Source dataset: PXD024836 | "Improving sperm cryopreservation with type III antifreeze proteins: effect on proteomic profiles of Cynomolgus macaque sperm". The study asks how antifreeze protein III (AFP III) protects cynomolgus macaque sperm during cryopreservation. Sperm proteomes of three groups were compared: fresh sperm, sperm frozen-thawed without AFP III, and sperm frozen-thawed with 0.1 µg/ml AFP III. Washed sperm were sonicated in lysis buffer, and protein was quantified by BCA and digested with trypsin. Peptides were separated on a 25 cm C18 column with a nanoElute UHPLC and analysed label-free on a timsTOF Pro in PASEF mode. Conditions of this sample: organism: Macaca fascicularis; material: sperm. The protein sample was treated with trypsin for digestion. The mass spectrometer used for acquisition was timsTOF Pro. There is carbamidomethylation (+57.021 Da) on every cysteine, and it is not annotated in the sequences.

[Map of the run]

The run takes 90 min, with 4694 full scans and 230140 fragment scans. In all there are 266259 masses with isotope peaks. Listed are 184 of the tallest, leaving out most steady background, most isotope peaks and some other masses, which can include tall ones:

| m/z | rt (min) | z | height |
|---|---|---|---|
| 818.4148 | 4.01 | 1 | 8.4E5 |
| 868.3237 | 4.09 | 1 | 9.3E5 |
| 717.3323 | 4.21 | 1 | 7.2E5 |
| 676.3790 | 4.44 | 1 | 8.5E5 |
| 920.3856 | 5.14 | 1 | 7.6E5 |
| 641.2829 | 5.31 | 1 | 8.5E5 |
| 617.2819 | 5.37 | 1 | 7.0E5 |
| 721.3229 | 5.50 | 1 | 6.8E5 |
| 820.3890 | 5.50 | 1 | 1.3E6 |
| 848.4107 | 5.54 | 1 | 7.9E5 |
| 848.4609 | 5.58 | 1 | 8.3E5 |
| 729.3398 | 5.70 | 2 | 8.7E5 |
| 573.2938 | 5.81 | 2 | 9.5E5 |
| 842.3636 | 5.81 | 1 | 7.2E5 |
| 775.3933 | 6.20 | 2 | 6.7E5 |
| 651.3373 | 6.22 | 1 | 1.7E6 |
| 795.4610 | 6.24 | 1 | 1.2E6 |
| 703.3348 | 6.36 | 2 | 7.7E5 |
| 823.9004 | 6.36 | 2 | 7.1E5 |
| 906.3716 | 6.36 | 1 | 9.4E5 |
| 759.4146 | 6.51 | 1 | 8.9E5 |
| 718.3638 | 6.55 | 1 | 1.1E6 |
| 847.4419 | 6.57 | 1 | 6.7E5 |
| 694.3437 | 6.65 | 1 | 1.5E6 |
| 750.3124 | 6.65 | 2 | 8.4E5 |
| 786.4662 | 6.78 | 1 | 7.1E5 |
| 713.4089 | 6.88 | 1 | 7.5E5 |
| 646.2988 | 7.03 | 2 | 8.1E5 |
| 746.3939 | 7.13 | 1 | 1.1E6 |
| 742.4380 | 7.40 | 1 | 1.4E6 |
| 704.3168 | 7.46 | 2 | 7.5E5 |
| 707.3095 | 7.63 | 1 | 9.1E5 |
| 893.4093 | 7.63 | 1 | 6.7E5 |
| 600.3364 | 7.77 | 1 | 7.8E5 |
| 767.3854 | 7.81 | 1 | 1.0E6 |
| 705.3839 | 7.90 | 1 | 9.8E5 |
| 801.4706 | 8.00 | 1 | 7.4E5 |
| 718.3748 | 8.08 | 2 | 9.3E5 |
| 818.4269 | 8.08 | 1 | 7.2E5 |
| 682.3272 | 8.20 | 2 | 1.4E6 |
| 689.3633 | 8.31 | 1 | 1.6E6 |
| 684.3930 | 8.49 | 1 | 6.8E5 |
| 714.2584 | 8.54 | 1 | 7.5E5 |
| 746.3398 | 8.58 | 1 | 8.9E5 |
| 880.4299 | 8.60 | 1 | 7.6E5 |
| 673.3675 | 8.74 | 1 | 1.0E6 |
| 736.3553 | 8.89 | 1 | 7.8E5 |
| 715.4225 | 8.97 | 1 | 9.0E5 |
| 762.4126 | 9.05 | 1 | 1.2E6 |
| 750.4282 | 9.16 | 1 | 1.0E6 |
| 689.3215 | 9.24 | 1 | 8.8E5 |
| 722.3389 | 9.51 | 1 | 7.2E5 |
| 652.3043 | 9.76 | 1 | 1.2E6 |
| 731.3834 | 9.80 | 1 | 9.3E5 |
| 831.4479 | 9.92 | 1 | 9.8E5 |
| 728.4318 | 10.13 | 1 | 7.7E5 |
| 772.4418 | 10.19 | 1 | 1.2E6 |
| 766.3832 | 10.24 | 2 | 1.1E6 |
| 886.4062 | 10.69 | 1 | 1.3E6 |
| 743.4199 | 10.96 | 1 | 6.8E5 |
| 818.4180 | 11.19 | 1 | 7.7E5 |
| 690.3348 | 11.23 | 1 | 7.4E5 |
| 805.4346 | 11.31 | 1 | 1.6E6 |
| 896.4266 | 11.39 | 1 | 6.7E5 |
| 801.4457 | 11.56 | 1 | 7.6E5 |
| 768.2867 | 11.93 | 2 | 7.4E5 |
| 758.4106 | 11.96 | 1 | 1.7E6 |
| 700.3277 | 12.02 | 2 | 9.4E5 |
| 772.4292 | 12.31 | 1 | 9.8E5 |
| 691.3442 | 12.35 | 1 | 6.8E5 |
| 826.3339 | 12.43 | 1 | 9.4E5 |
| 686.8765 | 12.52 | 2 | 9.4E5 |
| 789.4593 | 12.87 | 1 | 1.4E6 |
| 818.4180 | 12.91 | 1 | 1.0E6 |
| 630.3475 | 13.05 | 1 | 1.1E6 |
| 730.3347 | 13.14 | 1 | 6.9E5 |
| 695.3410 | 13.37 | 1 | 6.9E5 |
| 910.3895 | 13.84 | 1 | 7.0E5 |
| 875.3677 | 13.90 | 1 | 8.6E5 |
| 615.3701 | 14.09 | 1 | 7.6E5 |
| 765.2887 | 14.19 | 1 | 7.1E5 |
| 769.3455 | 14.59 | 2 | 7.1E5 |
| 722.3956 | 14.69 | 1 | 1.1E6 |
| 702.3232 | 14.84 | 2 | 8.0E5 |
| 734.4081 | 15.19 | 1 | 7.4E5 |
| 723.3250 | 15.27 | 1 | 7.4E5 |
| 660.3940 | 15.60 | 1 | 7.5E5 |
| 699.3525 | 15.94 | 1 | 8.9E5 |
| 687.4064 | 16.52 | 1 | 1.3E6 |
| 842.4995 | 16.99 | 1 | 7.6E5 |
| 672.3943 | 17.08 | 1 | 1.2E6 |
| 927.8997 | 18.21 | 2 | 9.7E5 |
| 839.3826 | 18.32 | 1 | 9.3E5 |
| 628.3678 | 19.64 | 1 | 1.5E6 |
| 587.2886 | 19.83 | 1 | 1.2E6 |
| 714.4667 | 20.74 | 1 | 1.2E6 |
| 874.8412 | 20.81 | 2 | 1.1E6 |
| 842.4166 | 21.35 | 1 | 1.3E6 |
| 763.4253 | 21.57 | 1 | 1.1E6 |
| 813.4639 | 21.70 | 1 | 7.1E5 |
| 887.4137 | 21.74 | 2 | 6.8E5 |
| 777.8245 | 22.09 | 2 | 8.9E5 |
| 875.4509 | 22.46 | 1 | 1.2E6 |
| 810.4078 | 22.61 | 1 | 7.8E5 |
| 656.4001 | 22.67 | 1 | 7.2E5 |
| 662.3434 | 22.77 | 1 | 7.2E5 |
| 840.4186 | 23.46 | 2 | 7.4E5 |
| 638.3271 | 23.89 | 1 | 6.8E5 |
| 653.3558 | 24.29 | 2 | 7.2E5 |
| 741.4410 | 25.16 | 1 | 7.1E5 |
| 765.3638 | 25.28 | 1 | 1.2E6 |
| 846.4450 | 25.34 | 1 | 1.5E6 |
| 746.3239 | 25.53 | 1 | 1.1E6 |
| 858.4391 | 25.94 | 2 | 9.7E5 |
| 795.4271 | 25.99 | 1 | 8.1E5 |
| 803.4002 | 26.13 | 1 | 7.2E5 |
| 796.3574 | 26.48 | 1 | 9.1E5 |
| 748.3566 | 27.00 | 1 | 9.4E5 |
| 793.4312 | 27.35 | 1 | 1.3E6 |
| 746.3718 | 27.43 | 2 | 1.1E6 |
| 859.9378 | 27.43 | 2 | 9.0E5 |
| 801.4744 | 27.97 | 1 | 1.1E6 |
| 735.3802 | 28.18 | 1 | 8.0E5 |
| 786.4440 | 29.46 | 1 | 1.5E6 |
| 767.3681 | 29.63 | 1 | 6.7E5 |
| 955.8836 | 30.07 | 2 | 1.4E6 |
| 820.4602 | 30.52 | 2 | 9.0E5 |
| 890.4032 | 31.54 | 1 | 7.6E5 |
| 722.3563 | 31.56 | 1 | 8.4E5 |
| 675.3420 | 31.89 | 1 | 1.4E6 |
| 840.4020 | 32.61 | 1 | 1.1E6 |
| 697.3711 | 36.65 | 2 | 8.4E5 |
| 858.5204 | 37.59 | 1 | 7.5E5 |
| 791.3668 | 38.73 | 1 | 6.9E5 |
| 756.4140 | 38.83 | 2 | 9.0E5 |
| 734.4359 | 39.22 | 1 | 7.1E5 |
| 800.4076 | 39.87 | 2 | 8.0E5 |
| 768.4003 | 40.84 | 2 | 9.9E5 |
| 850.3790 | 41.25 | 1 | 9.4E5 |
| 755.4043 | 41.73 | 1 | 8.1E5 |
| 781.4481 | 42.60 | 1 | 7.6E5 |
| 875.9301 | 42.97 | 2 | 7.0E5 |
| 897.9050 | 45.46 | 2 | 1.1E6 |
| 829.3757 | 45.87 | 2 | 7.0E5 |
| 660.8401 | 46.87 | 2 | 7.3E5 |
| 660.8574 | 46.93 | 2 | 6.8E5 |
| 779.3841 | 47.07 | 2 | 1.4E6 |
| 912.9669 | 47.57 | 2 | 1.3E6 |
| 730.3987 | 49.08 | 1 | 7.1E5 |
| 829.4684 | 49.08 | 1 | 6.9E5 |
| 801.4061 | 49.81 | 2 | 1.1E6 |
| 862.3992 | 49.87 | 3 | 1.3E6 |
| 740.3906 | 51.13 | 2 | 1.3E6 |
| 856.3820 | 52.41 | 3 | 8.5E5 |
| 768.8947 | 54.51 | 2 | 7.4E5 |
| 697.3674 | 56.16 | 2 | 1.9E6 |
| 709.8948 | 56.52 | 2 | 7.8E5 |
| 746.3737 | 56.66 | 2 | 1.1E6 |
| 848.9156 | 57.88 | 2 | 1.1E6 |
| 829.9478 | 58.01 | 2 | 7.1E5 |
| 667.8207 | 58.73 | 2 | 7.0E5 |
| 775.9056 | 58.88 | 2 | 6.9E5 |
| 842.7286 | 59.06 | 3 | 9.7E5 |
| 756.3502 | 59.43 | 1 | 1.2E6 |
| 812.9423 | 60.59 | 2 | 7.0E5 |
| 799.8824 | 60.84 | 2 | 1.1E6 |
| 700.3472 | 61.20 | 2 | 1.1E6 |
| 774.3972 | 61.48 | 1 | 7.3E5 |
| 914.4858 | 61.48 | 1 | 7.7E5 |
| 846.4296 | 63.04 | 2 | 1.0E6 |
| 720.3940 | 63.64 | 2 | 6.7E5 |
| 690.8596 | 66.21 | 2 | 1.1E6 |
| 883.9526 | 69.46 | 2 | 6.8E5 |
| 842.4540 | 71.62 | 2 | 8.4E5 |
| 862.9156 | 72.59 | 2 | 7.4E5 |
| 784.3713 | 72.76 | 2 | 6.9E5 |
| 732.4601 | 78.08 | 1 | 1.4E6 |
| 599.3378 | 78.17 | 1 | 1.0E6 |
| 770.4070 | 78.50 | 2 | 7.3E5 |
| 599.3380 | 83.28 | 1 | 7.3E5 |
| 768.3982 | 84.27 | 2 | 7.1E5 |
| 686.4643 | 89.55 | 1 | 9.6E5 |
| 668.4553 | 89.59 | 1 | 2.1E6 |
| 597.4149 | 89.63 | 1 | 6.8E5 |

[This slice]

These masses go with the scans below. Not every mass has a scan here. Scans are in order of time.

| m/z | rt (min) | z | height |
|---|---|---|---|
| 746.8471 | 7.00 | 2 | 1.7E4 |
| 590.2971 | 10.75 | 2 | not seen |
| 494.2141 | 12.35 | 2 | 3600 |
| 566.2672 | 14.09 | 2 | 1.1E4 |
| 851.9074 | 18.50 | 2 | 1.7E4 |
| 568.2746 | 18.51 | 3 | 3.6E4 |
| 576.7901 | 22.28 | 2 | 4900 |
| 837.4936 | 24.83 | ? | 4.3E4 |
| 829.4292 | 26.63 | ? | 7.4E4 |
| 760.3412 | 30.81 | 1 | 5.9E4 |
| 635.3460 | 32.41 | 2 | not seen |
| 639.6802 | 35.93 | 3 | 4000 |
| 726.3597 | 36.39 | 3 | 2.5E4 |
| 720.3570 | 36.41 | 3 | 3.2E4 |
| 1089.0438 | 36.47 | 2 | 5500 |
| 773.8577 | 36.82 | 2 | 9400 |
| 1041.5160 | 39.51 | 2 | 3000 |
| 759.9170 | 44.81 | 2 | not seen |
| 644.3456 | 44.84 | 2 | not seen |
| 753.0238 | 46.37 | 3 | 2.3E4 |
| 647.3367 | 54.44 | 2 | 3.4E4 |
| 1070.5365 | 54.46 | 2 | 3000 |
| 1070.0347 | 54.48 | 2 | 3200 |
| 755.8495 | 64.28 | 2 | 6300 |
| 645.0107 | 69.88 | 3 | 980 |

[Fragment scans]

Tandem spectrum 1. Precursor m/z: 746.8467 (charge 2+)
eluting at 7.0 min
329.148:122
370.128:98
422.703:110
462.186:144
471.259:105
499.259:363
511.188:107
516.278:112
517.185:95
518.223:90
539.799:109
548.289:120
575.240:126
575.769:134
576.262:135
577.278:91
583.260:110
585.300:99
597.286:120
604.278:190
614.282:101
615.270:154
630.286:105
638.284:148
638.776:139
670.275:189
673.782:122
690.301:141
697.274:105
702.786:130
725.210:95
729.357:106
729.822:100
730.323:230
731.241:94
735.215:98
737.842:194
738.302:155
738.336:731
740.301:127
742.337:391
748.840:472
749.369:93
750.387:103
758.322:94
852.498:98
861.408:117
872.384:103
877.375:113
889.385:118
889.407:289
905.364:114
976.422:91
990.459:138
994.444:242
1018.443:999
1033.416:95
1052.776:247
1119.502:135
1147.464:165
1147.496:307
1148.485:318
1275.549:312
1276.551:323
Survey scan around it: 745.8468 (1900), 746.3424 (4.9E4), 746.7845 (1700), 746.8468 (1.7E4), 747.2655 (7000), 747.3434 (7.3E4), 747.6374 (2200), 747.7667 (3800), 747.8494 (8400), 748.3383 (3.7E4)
Best hit: LNDRNEFEEQAK, firm
Ions assigned: y5 = 604.278, y8 = 994.444, y9^2 = 575.769, y11^2 = 690.301, b4 = 499.259, b6 = 742.337, b7 = 889.407, b8 = 1018.443, b9 = 1147.496, b10 = 1275.549, b10^2 = 638.284, y8-18 = 976.422, b7-17 = 872.384, a4 = 471.259, a7 = 861.408, a8 = 990.459, a9 = 1119.502, p-18^2 = 737.842, p-17^2 = 738.336, b10 M+1 = 1276.551

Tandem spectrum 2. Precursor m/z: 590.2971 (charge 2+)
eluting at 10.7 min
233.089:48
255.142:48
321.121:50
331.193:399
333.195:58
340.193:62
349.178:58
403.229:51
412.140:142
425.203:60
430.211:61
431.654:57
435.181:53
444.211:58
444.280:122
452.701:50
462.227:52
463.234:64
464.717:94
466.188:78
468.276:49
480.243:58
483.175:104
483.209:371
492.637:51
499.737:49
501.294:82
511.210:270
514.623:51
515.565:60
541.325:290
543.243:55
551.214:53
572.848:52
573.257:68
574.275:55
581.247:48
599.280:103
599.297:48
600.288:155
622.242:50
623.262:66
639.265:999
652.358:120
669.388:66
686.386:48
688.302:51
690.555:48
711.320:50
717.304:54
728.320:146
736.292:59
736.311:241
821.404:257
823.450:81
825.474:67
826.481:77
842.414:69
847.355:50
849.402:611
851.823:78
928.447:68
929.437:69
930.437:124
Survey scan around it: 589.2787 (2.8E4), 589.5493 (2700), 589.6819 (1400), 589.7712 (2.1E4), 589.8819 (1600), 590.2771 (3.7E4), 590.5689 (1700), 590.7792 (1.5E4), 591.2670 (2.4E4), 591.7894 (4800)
Best hit: QD(-18.01)EGVQPLPSK, tentative; QDE(-18.01)GVQPLPSK, tentative
Ions assigned, taking the likeliest candidate: y3 = 331.193, y4 = 444.280, y5 = 541.325, y6 = 669.388, y8 = 825.474, b4 = 412.140, b5 = 511.210, b6 = 639.265, b7 = 736.311, b8 = 849.402, y6-17 = 652.358, b6-17 = 622.242, b9-18 = 928.447, b9-17 = 929.437, a8 = 821.404

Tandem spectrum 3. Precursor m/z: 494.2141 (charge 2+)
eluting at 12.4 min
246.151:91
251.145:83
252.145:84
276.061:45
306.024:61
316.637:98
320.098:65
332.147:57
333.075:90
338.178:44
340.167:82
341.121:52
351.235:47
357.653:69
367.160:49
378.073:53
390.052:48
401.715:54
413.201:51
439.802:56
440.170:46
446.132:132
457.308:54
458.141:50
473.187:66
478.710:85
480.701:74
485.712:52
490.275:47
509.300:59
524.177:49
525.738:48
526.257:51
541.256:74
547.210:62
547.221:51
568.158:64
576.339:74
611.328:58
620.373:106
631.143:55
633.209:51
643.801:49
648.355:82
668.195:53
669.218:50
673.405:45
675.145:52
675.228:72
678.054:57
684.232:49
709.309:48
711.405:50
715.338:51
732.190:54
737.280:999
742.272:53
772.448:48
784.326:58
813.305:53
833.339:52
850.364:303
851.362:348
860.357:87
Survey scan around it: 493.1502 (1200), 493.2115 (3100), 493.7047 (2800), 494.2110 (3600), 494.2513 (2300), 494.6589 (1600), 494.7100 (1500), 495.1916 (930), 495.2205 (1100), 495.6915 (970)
Best hit: HLSCDEAR, good
Ions assigned: y2 = 246.151, y6 = 737.280, y7 = 850.364, b2 = 251.145, b3 = 338.178, b6 = 742.272, b7 = 813.305, y4-17 = 473.187, y7-17 = 833.339

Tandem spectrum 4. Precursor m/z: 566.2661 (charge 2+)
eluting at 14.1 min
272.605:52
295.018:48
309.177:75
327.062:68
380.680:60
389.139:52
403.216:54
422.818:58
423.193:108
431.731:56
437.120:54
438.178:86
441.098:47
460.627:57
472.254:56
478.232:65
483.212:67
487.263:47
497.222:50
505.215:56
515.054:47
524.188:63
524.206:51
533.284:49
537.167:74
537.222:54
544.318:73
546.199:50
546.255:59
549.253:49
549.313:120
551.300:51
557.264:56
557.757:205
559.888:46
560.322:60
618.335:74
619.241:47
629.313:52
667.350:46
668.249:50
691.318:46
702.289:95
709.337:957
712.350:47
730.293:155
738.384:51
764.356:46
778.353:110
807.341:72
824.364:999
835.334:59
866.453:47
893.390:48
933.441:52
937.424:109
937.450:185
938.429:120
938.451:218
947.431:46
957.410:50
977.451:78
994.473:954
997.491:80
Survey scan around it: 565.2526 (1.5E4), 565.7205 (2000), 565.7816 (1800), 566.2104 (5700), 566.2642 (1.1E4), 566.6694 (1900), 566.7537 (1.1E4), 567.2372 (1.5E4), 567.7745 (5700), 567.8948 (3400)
Best hit: HGIN(+0.98)CFINR, firm
Ions assigned: y4 = 549.313, y5 = 709.337, y6 = 824.364, y7 = 937.450, y8 = 994.473, b4 = 423.193, b6 = 730.293, b8 = 957.410, y6-17 = 807.341, y8-17 = 977.451, p-18^2 = 557.264, p-17^2 = 557.757, y7 M+1 = 938.451

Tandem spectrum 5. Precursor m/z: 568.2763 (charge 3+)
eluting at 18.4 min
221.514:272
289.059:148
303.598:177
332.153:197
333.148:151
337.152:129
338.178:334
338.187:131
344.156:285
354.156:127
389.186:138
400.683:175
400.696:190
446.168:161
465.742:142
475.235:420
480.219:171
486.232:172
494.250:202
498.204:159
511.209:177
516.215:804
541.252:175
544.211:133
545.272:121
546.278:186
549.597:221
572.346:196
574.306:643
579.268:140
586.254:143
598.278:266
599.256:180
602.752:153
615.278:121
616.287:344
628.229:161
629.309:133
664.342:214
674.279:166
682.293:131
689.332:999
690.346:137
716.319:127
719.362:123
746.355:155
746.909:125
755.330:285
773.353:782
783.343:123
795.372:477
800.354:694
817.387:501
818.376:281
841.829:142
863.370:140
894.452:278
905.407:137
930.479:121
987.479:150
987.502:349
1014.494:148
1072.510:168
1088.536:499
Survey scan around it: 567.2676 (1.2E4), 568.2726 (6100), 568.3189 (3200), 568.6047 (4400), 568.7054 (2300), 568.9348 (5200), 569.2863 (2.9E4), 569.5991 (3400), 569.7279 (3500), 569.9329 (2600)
Best hit: GHAYSVTGLQDVHYR, firm
Ions assigned: y2 = 338.187, y3 = 475.235, y4 = 574.306, y5 = 689.332, y6 = 817.387, y7 = 930.479, y7^2 = 465.742, y8 = 987.502, y8^2 = 494.250, y9 = 1088.536, y12^2 = 719.362, b5 = 516.215, b6 = 615.278, b7 = 716.319, b8 = 773.353, b10 = 1014.494, y6-17 = 800.354, y6-17^2 = 400.683, y11-17^2 = 629.309, y13-17^2 = 746.355, b5-18 = 498.204, b8-18 = 755.330, internal QDVH = 480.219

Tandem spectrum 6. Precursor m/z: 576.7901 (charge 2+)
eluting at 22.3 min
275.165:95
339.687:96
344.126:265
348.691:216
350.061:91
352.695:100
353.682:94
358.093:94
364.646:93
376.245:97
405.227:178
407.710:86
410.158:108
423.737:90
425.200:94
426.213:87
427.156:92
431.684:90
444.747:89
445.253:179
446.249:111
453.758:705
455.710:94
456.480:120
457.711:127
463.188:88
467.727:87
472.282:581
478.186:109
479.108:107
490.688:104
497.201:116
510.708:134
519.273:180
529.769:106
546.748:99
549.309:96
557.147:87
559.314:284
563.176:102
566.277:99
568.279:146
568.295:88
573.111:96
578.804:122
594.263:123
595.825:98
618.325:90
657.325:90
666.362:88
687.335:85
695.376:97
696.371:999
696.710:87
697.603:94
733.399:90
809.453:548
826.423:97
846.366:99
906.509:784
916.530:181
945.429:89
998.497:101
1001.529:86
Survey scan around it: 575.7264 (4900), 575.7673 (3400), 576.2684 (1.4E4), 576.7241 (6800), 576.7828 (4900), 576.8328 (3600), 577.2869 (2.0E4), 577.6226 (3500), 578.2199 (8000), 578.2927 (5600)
Best hit: DMPLHSPLSR, firm
Ions assigned: y4 = 472.282, y5 = 559.314, y6 = 696.371, y6^2 = 348.691, y7 = 809.453, y7^2 = 405.227, y8 = 906.509, y8^2 = 453.758, y9^2 = 519.273, b3 = 344.126, b5 = 594.263, y6-18^2 = 339.687, y8-18^2 = 444.747, p-17^2 = 568.279

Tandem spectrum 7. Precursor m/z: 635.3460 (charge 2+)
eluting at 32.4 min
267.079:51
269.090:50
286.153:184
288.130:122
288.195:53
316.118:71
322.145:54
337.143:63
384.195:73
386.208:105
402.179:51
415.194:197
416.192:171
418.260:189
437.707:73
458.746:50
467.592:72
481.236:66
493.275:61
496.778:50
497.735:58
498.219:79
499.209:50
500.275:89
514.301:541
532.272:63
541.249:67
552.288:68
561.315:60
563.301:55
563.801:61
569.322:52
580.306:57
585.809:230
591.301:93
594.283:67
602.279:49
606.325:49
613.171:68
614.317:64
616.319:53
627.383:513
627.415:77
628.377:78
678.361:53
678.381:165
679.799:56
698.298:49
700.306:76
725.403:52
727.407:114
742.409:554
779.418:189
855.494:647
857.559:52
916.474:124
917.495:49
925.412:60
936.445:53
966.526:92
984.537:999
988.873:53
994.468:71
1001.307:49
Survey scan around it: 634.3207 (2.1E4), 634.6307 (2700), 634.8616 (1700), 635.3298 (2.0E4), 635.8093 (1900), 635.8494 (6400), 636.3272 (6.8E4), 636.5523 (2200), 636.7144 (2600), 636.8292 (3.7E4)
Best hit: VWELDLPNRK, firm
Ions assigned: y4 = 514.301, y5 = 627.383, y6 = 742.409, y7 = 855.494, y8 = 984.537, y9^2 = 585.809, b2 = 286.153, b3 = 415.194, y8-18 = 966.526

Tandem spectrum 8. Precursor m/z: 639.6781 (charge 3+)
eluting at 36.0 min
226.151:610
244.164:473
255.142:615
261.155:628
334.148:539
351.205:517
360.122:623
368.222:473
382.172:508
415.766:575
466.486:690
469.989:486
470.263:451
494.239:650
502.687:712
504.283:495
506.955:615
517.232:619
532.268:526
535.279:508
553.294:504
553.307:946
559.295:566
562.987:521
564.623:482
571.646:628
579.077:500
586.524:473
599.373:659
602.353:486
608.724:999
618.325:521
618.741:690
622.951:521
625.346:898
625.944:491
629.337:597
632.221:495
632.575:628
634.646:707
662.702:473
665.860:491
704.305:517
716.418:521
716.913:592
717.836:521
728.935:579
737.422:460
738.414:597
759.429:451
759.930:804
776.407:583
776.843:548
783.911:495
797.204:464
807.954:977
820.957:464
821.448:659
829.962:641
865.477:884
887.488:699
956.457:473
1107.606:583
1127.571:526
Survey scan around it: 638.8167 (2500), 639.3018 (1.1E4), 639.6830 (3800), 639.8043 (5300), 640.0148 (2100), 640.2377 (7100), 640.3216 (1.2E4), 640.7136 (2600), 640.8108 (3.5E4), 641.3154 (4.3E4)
Best hit: TSAPSPK(+43.01)VLQHEELLPK, speculative; (+43.01)-TSAPSPKVLQHEELLPK, speculative
Ions assigned, taking the likeliest candidate: y2 = 244.164, y5 = 599.373, y7 = 865.477, y12^2 = 737.422, y14-17^2 = 820.957

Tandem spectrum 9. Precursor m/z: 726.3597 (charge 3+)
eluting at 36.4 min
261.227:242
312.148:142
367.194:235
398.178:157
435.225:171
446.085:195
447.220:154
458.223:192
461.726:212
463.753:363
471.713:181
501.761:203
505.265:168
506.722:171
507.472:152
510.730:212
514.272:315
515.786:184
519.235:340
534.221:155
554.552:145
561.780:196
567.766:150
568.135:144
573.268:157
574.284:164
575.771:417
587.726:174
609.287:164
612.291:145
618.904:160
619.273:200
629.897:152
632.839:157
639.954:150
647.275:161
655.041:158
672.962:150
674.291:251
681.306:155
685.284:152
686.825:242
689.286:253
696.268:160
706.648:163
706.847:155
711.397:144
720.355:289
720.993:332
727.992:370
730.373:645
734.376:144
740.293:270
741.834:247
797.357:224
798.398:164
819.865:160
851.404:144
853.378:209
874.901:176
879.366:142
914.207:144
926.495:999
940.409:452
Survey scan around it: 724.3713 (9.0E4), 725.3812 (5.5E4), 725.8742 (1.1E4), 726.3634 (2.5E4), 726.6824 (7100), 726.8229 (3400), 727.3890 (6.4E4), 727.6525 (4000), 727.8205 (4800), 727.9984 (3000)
Best hit: MGSHEPTISPLTPVSVSPANR, good
Ions assigned: y7 = 730.373, y9 = 926.495, y9^2 = 463.753, y10^2 = 514.272, b7 = 740.293, b8 = 853.378, b9 = 940.409, b10^2 = 519.235, b11^2 = 575.771, y10-18^2 = 505.265, p-18^3 = 720.355

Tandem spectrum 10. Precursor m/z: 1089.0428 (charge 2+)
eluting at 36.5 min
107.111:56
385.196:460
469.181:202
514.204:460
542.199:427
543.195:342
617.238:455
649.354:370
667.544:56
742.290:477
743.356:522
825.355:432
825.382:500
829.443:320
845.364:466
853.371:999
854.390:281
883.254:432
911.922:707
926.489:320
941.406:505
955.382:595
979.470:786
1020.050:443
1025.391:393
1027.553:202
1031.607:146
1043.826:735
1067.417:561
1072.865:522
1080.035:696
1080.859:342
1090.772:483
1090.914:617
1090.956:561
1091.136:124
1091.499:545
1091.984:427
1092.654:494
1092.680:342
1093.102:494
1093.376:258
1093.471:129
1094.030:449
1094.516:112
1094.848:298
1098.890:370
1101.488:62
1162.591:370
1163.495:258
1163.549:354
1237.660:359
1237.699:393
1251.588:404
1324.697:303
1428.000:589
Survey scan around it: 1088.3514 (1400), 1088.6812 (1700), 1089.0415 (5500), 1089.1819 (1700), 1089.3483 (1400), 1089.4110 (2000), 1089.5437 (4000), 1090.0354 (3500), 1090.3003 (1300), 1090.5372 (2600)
Best hit: MGSHEPTISPLTPVSVSPANR, good
Ions assigned: y8 = 829.443, y9 = 926.489, y10 = 1027.553, y12 = 1237.699, y13 = 1324.697, b5 = 542.199, b8 = 853.371, b12 = 1251.588, a5 = 514.204, a8 = 825.382, p-18^2 = 1080.035

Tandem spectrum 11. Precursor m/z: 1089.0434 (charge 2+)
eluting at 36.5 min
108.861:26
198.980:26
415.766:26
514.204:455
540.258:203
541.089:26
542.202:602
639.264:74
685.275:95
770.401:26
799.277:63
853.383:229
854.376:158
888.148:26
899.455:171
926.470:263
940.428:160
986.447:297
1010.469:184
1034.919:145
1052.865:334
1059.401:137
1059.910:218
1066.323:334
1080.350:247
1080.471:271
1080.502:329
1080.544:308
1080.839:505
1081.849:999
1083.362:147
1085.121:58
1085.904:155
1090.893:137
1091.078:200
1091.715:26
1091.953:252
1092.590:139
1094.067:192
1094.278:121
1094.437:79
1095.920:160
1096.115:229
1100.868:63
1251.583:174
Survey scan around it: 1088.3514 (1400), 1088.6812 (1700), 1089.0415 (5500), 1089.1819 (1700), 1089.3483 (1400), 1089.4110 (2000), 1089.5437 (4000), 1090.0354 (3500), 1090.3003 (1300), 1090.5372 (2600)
Same precursor as scan 10 and at about the same time. The peaks in common include scan 10's b5, b8 and b12.
Best hit: MGSHEPTISPLTPVSVSPANR, good
Ions assigned: b5 = 542.202, b6 = 639.264, b8 = 853.383, b9 = 940.428, b12 = 1251.583, a5 = 514.204, p-17^2 = 1080.544

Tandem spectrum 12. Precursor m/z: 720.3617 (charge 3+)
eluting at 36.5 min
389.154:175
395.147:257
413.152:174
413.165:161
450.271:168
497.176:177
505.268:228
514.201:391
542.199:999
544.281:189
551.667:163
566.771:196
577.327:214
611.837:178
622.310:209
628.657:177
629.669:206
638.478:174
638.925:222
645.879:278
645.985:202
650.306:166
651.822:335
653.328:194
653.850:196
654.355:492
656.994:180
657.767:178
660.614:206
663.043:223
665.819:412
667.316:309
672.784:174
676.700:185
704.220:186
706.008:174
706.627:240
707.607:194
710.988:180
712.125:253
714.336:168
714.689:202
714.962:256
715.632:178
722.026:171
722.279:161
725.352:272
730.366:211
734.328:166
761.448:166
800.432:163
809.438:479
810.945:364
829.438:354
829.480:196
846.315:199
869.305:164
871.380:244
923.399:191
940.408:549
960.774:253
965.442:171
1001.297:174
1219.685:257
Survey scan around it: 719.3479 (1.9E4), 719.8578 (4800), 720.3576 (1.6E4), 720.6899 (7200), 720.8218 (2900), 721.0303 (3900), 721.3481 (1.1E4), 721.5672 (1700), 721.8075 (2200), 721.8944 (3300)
Best hit: MGSHEPTISPLT(-18.01)PVSVSPANR, speculative
Ions assigned: y5 = 544.281, y7 = 730.366, y8 = 829.438, y10^2 = 505.268, y12 = 1219.685, y13^2 = 653.850, y16^2 = 809.438, b4 = 413.165, b5 = 542.199, b9 = 940.408, b13^2 = 665.819, y16-18^2 = 800.432, b4-18 = 395.147, b7-18 = 722.279, b11-18^2 = 566.771, a5 = 514.201, p-17^3 = 714.689, internal PLT(-18.01)PVS = 577.327

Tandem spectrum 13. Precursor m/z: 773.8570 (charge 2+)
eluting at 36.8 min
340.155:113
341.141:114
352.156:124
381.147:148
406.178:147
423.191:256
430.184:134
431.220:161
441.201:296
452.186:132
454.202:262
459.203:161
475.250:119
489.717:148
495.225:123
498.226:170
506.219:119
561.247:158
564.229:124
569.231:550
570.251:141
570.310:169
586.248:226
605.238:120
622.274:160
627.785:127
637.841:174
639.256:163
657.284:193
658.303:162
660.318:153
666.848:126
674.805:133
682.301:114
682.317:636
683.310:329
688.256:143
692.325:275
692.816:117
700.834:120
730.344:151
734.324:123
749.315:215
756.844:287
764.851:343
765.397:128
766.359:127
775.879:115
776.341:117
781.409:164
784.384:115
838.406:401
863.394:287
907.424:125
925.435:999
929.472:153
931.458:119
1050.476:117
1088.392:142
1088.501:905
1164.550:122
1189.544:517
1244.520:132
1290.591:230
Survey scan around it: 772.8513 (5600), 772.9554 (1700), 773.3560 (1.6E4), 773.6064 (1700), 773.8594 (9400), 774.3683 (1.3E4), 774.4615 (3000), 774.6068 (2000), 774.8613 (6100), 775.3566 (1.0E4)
Best hit: AGQTTYSGVIDCFK, firm
Ions assigned: y3 = 454.202, y4 = 569.231, y5 = 682.317, y7 = 838.406, y8 = 925.435, y9 = 1088.501, y10 = 1189.544, y11 = 1290.591, b6 = 622.274, y8-18 = 907.424, b4-18 = 340.155, b4-17 = 341.141, b5-18 = 441.201, p-18^2 = 764.851

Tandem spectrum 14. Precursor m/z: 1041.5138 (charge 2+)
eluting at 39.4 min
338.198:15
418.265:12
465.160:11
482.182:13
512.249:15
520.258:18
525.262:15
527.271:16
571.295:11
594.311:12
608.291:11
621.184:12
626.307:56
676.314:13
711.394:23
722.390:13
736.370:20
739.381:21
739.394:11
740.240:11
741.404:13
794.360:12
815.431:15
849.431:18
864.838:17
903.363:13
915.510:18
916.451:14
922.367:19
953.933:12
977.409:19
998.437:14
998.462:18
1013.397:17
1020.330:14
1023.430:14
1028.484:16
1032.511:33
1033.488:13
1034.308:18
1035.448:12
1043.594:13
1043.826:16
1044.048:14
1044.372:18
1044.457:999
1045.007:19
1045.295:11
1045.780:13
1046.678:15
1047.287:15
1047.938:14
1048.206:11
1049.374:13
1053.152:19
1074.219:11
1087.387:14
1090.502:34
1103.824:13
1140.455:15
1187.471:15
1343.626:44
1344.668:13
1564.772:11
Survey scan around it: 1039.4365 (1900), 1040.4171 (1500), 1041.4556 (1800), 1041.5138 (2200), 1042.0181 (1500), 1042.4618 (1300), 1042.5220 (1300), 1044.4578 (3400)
Best hit: LPADQTLPGVDIQQSASGER, tentative
Ions assigned: y10 = 1090.502, b5 = 525.262, b6 = 626.307, b7 = 739.394, p-18^2 = 1032.511

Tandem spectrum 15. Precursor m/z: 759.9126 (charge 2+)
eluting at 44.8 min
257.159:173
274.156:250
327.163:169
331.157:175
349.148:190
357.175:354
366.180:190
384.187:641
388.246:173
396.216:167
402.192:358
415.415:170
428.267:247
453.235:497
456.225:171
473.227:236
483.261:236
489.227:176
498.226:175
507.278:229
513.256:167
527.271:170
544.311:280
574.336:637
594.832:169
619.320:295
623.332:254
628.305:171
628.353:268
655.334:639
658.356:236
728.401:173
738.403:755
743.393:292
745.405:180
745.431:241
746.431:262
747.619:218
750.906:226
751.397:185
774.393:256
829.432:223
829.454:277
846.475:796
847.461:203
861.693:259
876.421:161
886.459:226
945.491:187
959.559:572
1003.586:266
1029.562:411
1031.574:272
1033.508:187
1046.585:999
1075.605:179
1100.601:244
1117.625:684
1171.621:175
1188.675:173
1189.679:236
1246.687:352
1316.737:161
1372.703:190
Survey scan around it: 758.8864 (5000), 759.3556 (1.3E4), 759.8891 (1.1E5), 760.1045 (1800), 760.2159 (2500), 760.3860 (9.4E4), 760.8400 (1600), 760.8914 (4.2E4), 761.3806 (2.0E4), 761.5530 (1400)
Best hit: TTAGAASLTK(+43.01)WIQK, good
Ions assigned: y3 = 388.246, y4 = 574.336, y5 = 745.431, y6 = 846.475, y7 = 959.559, y8 = 1046.585, y9 = 1117.625, y10 = 1188.675, y10^2 = 594.832, y12 = 1316.737, b4 = 331.157, b5 = 402.192, b6 = 473.227, b9 = 774.393, b10 = 945.491, b13 = 1372.703, y2-18 = 257.159, y5-17 = 728.401, y6-17 = 829.454, y8-17 = 1029.562, y9-17 = 1100.601, y10-17 = 1171.621, b5-18 = 384.187, b8-18 = 655.334, p-18^2 = 750.906, p-17^2 = 751.397, y10 M+1 = 1189.679

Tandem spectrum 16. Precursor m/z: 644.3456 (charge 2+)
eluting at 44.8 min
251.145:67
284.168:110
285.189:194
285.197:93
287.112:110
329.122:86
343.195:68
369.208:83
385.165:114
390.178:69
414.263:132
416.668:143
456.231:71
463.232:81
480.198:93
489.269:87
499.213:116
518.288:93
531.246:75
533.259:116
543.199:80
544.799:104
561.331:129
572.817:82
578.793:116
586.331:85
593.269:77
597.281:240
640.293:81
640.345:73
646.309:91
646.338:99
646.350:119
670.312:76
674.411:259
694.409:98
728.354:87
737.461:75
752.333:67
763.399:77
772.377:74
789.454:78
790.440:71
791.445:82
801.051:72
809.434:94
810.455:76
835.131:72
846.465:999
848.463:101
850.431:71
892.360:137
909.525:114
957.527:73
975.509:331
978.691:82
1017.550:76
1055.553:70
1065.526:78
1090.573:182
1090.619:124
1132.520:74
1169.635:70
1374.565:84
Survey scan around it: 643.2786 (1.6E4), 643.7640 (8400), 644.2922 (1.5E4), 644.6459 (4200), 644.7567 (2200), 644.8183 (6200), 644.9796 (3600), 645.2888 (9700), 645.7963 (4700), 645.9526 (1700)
Best hit: AGALEGDIFIGPK, tentative; AGALEGDLFIGPK, tentative
Ions assigned, taking the likeliest candidate: y4 = 414.263, y5 = 561.331, y6 = 674.411, y7 = 789.454, y8 = 846.465, y9 = 975.509, y10^2 = 544.799, internal DIFI = 489.269

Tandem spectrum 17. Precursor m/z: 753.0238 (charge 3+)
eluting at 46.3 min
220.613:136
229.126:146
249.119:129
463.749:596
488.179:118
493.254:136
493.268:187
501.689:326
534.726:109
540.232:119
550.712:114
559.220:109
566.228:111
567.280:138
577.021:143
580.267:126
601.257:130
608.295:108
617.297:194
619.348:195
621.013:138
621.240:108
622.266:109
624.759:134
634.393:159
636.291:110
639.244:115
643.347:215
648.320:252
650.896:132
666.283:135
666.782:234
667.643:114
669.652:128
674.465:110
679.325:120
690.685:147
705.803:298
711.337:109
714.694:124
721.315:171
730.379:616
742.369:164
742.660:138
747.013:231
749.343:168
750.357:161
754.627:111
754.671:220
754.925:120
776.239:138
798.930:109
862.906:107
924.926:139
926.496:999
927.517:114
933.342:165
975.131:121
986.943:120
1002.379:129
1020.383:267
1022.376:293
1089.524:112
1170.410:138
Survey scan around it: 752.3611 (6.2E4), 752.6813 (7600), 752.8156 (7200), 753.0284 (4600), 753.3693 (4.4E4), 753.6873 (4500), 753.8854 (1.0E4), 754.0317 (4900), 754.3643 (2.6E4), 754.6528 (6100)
Best hit: MGS(+79.97)HEPTISPLTPVSVSPANR, tentative; MGSHEPT(+79.97)ISPLTPVSVSPANR, speculative; MGSHEPTIS(+79.97)PLTPVSVSPANR, speculative
Ions assigned, taking the likeliest candidate: y4^2 = 229.126, y6 = 643.347, y7 = 730.379, y9 = 926.496, y9^2 = 463.749, y12^2 = 619.348, b8 = 933.342, b9 = 1020.383, b10^2 = 559.220, b12^2 = 666.283, y4-17^2 = 220.613, b6-98 = 621.240, b9-18 = 1002.379, b9-18^2 = 501.689, b12-98^2 = 617.297, b13-18^2 = 705.803, p-18^3 = 747.013

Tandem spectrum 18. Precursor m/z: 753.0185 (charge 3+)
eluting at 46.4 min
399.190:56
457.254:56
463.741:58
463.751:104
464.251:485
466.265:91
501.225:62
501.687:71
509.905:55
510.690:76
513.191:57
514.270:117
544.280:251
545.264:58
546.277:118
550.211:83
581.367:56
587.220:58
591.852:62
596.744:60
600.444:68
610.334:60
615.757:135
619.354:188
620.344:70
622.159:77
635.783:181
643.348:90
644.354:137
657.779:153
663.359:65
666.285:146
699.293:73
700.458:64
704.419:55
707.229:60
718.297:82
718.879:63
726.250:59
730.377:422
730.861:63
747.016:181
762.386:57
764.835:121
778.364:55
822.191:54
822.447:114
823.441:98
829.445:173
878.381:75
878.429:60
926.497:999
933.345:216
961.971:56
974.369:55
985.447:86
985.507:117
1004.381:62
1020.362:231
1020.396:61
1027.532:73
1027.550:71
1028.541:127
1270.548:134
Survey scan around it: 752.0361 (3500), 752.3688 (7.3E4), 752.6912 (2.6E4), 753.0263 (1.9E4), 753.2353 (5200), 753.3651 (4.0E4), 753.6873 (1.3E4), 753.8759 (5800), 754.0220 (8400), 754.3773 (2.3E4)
Relative to scan 11, the neutral mass is about 79.96 Da heavier. Shifted by that mass: that scan's b5 to 622.159, b8 to 933.345, b9 to 1020.396.
Best hit: MGS(+79.97)HEPTISPLTPVSVSPANR, good; MGSHEPT(+79.97)ISPLTPVSVSPANR, speculative
Ions assigned, taking the likeliest candidate: y4 = 457.254, y5 = 544.280, y6 = 643.348, y7 = 730.377, y8 = 829.445, y9 = 926.497, y9^2 = 463.751, y10 = 1027.550, y10^2 = 514.270, y12^2 = 619.354, b5 = 622.159, b8 = 933.345, b9 = 1020.396, b9^2 = 510.690, b11^2 = 615.757, b12^2 = 666.285, y12-18^2 = 610.334, b9-18^2 = 501.687, b10-18^2 = 550.211, p-18^3 = 747.016

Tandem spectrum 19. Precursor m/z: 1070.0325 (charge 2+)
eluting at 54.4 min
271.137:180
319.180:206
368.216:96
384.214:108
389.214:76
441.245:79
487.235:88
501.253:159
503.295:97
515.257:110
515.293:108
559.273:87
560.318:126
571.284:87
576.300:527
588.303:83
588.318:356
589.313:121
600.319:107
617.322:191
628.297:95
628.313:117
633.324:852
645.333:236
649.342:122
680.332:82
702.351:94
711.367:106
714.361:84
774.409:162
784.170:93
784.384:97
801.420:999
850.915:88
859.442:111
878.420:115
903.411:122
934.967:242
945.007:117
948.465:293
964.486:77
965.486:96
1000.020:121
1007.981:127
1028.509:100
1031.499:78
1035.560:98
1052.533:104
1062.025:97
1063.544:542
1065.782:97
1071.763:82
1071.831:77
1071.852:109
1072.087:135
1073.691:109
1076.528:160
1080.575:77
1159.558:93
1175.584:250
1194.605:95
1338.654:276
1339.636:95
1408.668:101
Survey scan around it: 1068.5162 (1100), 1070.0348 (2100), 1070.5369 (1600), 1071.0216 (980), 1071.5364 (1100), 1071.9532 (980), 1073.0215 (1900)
Best hit: AAQLGFGGVYVQTDVGGSGLSR, firm
Ions assigned: y6 = 576.300, y7 = 633.324, y10 = 948.465, y11 = 1076.528, y12 = 1175.584, y12^2 = 588.303, y13 = 1338.654, y18^2 = 878.420, y19^2 = 934.967, b3 = 271.137, b4 = 384.214, b5 = 441.245, b6 = 588.318, b7 = 645.333, b8 = 702.351, b9 = 801.420, b10 = 964.486, b11 = 1063.544, y6-17 = 559.273, b6-17 = 571.284, b7-17 = 628.313, b9-17 = 784.384, a6 = 560.318

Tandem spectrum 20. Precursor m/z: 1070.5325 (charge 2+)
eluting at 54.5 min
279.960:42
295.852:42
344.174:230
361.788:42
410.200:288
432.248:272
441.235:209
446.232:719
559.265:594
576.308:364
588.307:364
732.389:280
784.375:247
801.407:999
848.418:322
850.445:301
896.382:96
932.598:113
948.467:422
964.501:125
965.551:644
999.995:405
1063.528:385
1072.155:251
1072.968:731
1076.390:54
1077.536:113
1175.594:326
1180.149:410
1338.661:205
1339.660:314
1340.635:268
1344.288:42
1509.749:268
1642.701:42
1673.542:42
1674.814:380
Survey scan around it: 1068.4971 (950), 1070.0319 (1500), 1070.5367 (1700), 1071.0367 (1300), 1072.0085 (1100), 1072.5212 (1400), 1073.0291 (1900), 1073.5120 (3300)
Best hit: AAQLGFGGVYVQTDVGGSGLSR selected as M+1, good
Ions assigned: y4 = 432.248, y6 = 576.308, y8 = 732.389, y10 = 948.467, y12 = 1175.594, y13 = 1338.661, b5 = 441.235, b6 = 588.307, b9 = 801.407, b10 = 964.501, y13 M+1 = 1339.660

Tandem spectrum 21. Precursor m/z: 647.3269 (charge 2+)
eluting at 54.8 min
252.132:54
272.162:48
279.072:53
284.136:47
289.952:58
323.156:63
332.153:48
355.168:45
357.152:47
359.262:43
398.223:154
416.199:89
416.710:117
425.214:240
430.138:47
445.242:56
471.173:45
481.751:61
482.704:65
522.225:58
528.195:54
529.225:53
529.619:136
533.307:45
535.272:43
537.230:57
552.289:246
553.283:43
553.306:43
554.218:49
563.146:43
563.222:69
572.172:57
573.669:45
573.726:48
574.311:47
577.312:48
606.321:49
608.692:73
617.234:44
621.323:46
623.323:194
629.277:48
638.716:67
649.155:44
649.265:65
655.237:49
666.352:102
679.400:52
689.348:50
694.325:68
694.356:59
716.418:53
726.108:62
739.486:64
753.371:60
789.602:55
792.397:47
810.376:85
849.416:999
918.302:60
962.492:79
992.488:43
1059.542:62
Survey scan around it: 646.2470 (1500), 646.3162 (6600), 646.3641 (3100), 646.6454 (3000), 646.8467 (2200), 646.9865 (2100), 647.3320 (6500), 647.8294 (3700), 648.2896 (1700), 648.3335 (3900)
Best hit: YAPLPEAPWIH, firm
Ions assigned: y4 = 552.289, y5 = 623.323, y7 = 849.416, y7^2 = 425.214, y8 = 962.492, y8^2 = 481.751, y9 = 1059.542, b3 = 332.153, b4 = 445.242, y7-18^2 = 416.199

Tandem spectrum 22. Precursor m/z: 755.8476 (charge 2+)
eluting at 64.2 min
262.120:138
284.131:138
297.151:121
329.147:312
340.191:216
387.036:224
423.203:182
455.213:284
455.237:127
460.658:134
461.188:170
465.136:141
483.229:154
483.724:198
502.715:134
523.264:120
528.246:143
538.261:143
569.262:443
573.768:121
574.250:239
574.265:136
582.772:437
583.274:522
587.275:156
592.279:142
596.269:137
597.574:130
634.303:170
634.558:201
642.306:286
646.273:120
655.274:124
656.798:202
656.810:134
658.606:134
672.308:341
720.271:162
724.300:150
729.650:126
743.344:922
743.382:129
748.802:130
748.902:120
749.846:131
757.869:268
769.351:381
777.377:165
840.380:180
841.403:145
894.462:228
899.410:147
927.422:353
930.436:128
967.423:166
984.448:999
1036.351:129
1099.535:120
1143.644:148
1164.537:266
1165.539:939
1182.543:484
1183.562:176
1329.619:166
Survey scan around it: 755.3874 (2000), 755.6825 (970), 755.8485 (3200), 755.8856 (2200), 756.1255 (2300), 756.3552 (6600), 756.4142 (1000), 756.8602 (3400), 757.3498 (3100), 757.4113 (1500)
Best hit: WPYPQAPSGPTFY, firm
Ions assigned: y2 = 329.147, b5 = 672.308, b6 = 743.344, b8 = 927.422, b9 = 984.448, b11 = 1182.543, b12 = 1329.619, b5-17 = 655.274, b9-17 = 967.423, b11-18 = 1164.537, internal PQA = 297.151, internal PSGPTF = 587.275

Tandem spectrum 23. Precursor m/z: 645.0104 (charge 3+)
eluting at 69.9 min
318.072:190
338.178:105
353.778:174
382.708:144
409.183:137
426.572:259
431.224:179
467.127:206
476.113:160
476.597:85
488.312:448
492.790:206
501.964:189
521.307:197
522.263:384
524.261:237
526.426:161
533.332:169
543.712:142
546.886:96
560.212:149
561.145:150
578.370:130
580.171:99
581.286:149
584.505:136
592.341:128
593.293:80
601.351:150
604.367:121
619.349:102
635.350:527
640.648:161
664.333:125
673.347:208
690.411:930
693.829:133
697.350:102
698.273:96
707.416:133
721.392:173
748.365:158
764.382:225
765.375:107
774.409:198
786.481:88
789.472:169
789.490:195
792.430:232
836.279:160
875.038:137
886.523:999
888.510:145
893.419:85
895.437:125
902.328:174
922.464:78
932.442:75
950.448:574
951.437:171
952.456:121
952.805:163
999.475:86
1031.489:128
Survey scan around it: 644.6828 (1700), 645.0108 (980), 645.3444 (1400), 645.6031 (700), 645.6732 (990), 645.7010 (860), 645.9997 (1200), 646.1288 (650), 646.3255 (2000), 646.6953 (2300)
Best hit: DLHRLEEGPPVTTVLTR, fair
Ions assigned: y4 = 488.312, y6 = 690.411, y7 = 789.490, y8 = 886.523, b5 = 635.350, b6^2 = 382.708, b8 = 950.448, b9^2 = 524.261, b8-18 = 932.442, b12-17^2 = 664.333, b14-17^2 = 764.382, a3 = 338.178, a8 = 922.464

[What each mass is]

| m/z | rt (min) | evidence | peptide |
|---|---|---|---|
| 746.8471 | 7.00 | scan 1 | LNDRNEFEEQAK |
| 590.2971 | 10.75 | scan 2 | QD(-18.01)EGVQPLPSK (site uncertain) |
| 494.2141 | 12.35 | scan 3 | HLSCDEAR |
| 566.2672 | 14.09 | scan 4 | HGIN(+0.98)CFINR |
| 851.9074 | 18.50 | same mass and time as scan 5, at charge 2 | GHAYSVTGLQDVHYR |
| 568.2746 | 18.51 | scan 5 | GHAYSVTGLQDVHYR |
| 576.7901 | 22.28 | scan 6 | DMPLHSPLSR |
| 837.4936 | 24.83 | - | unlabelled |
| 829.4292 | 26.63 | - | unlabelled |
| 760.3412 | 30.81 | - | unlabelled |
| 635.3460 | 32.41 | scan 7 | VWELDLPNRK |
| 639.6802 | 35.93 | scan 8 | TSAPSPK(+43.01)VLQHEELLPK (only a guess) |
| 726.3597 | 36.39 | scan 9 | MGSHEPTISPLTPVSVSPANR |
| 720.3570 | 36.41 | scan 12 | MGSHEPTISPLT(-18.01)PVSVSPANR (only a guess) |
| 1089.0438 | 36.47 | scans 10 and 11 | MGSHEPTISPLTPVSVSPANR |
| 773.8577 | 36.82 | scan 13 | AGQTTYSGVIDCFK |
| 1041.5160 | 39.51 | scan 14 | LPADQTLPGVDIQQSASGER (only a guess) |
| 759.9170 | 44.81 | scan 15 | TTAGAASLTK(+43.01)WIQK |
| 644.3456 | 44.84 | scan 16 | AGALEGDIFIGPK (I or L uncertain) |
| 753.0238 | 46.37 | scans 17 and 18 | MGS(+79.97)HEPTISPLTPVSVSPANR (site uncertain) |
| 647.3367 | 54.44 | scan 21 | YAPLPEAPWIH |
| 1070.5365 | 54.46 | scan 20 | AAQLGFGGVYVQTDVGGSGLSR selected as M+1 |
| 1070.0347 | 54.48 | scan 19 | AAQLGFGGVYVQTDVGGSGLSR |
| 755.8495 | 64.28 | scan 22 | WPYPQAPSGPTFY |
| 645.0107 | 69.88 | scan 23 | DLHRLEEGPPVTTVLTR (uncertain) |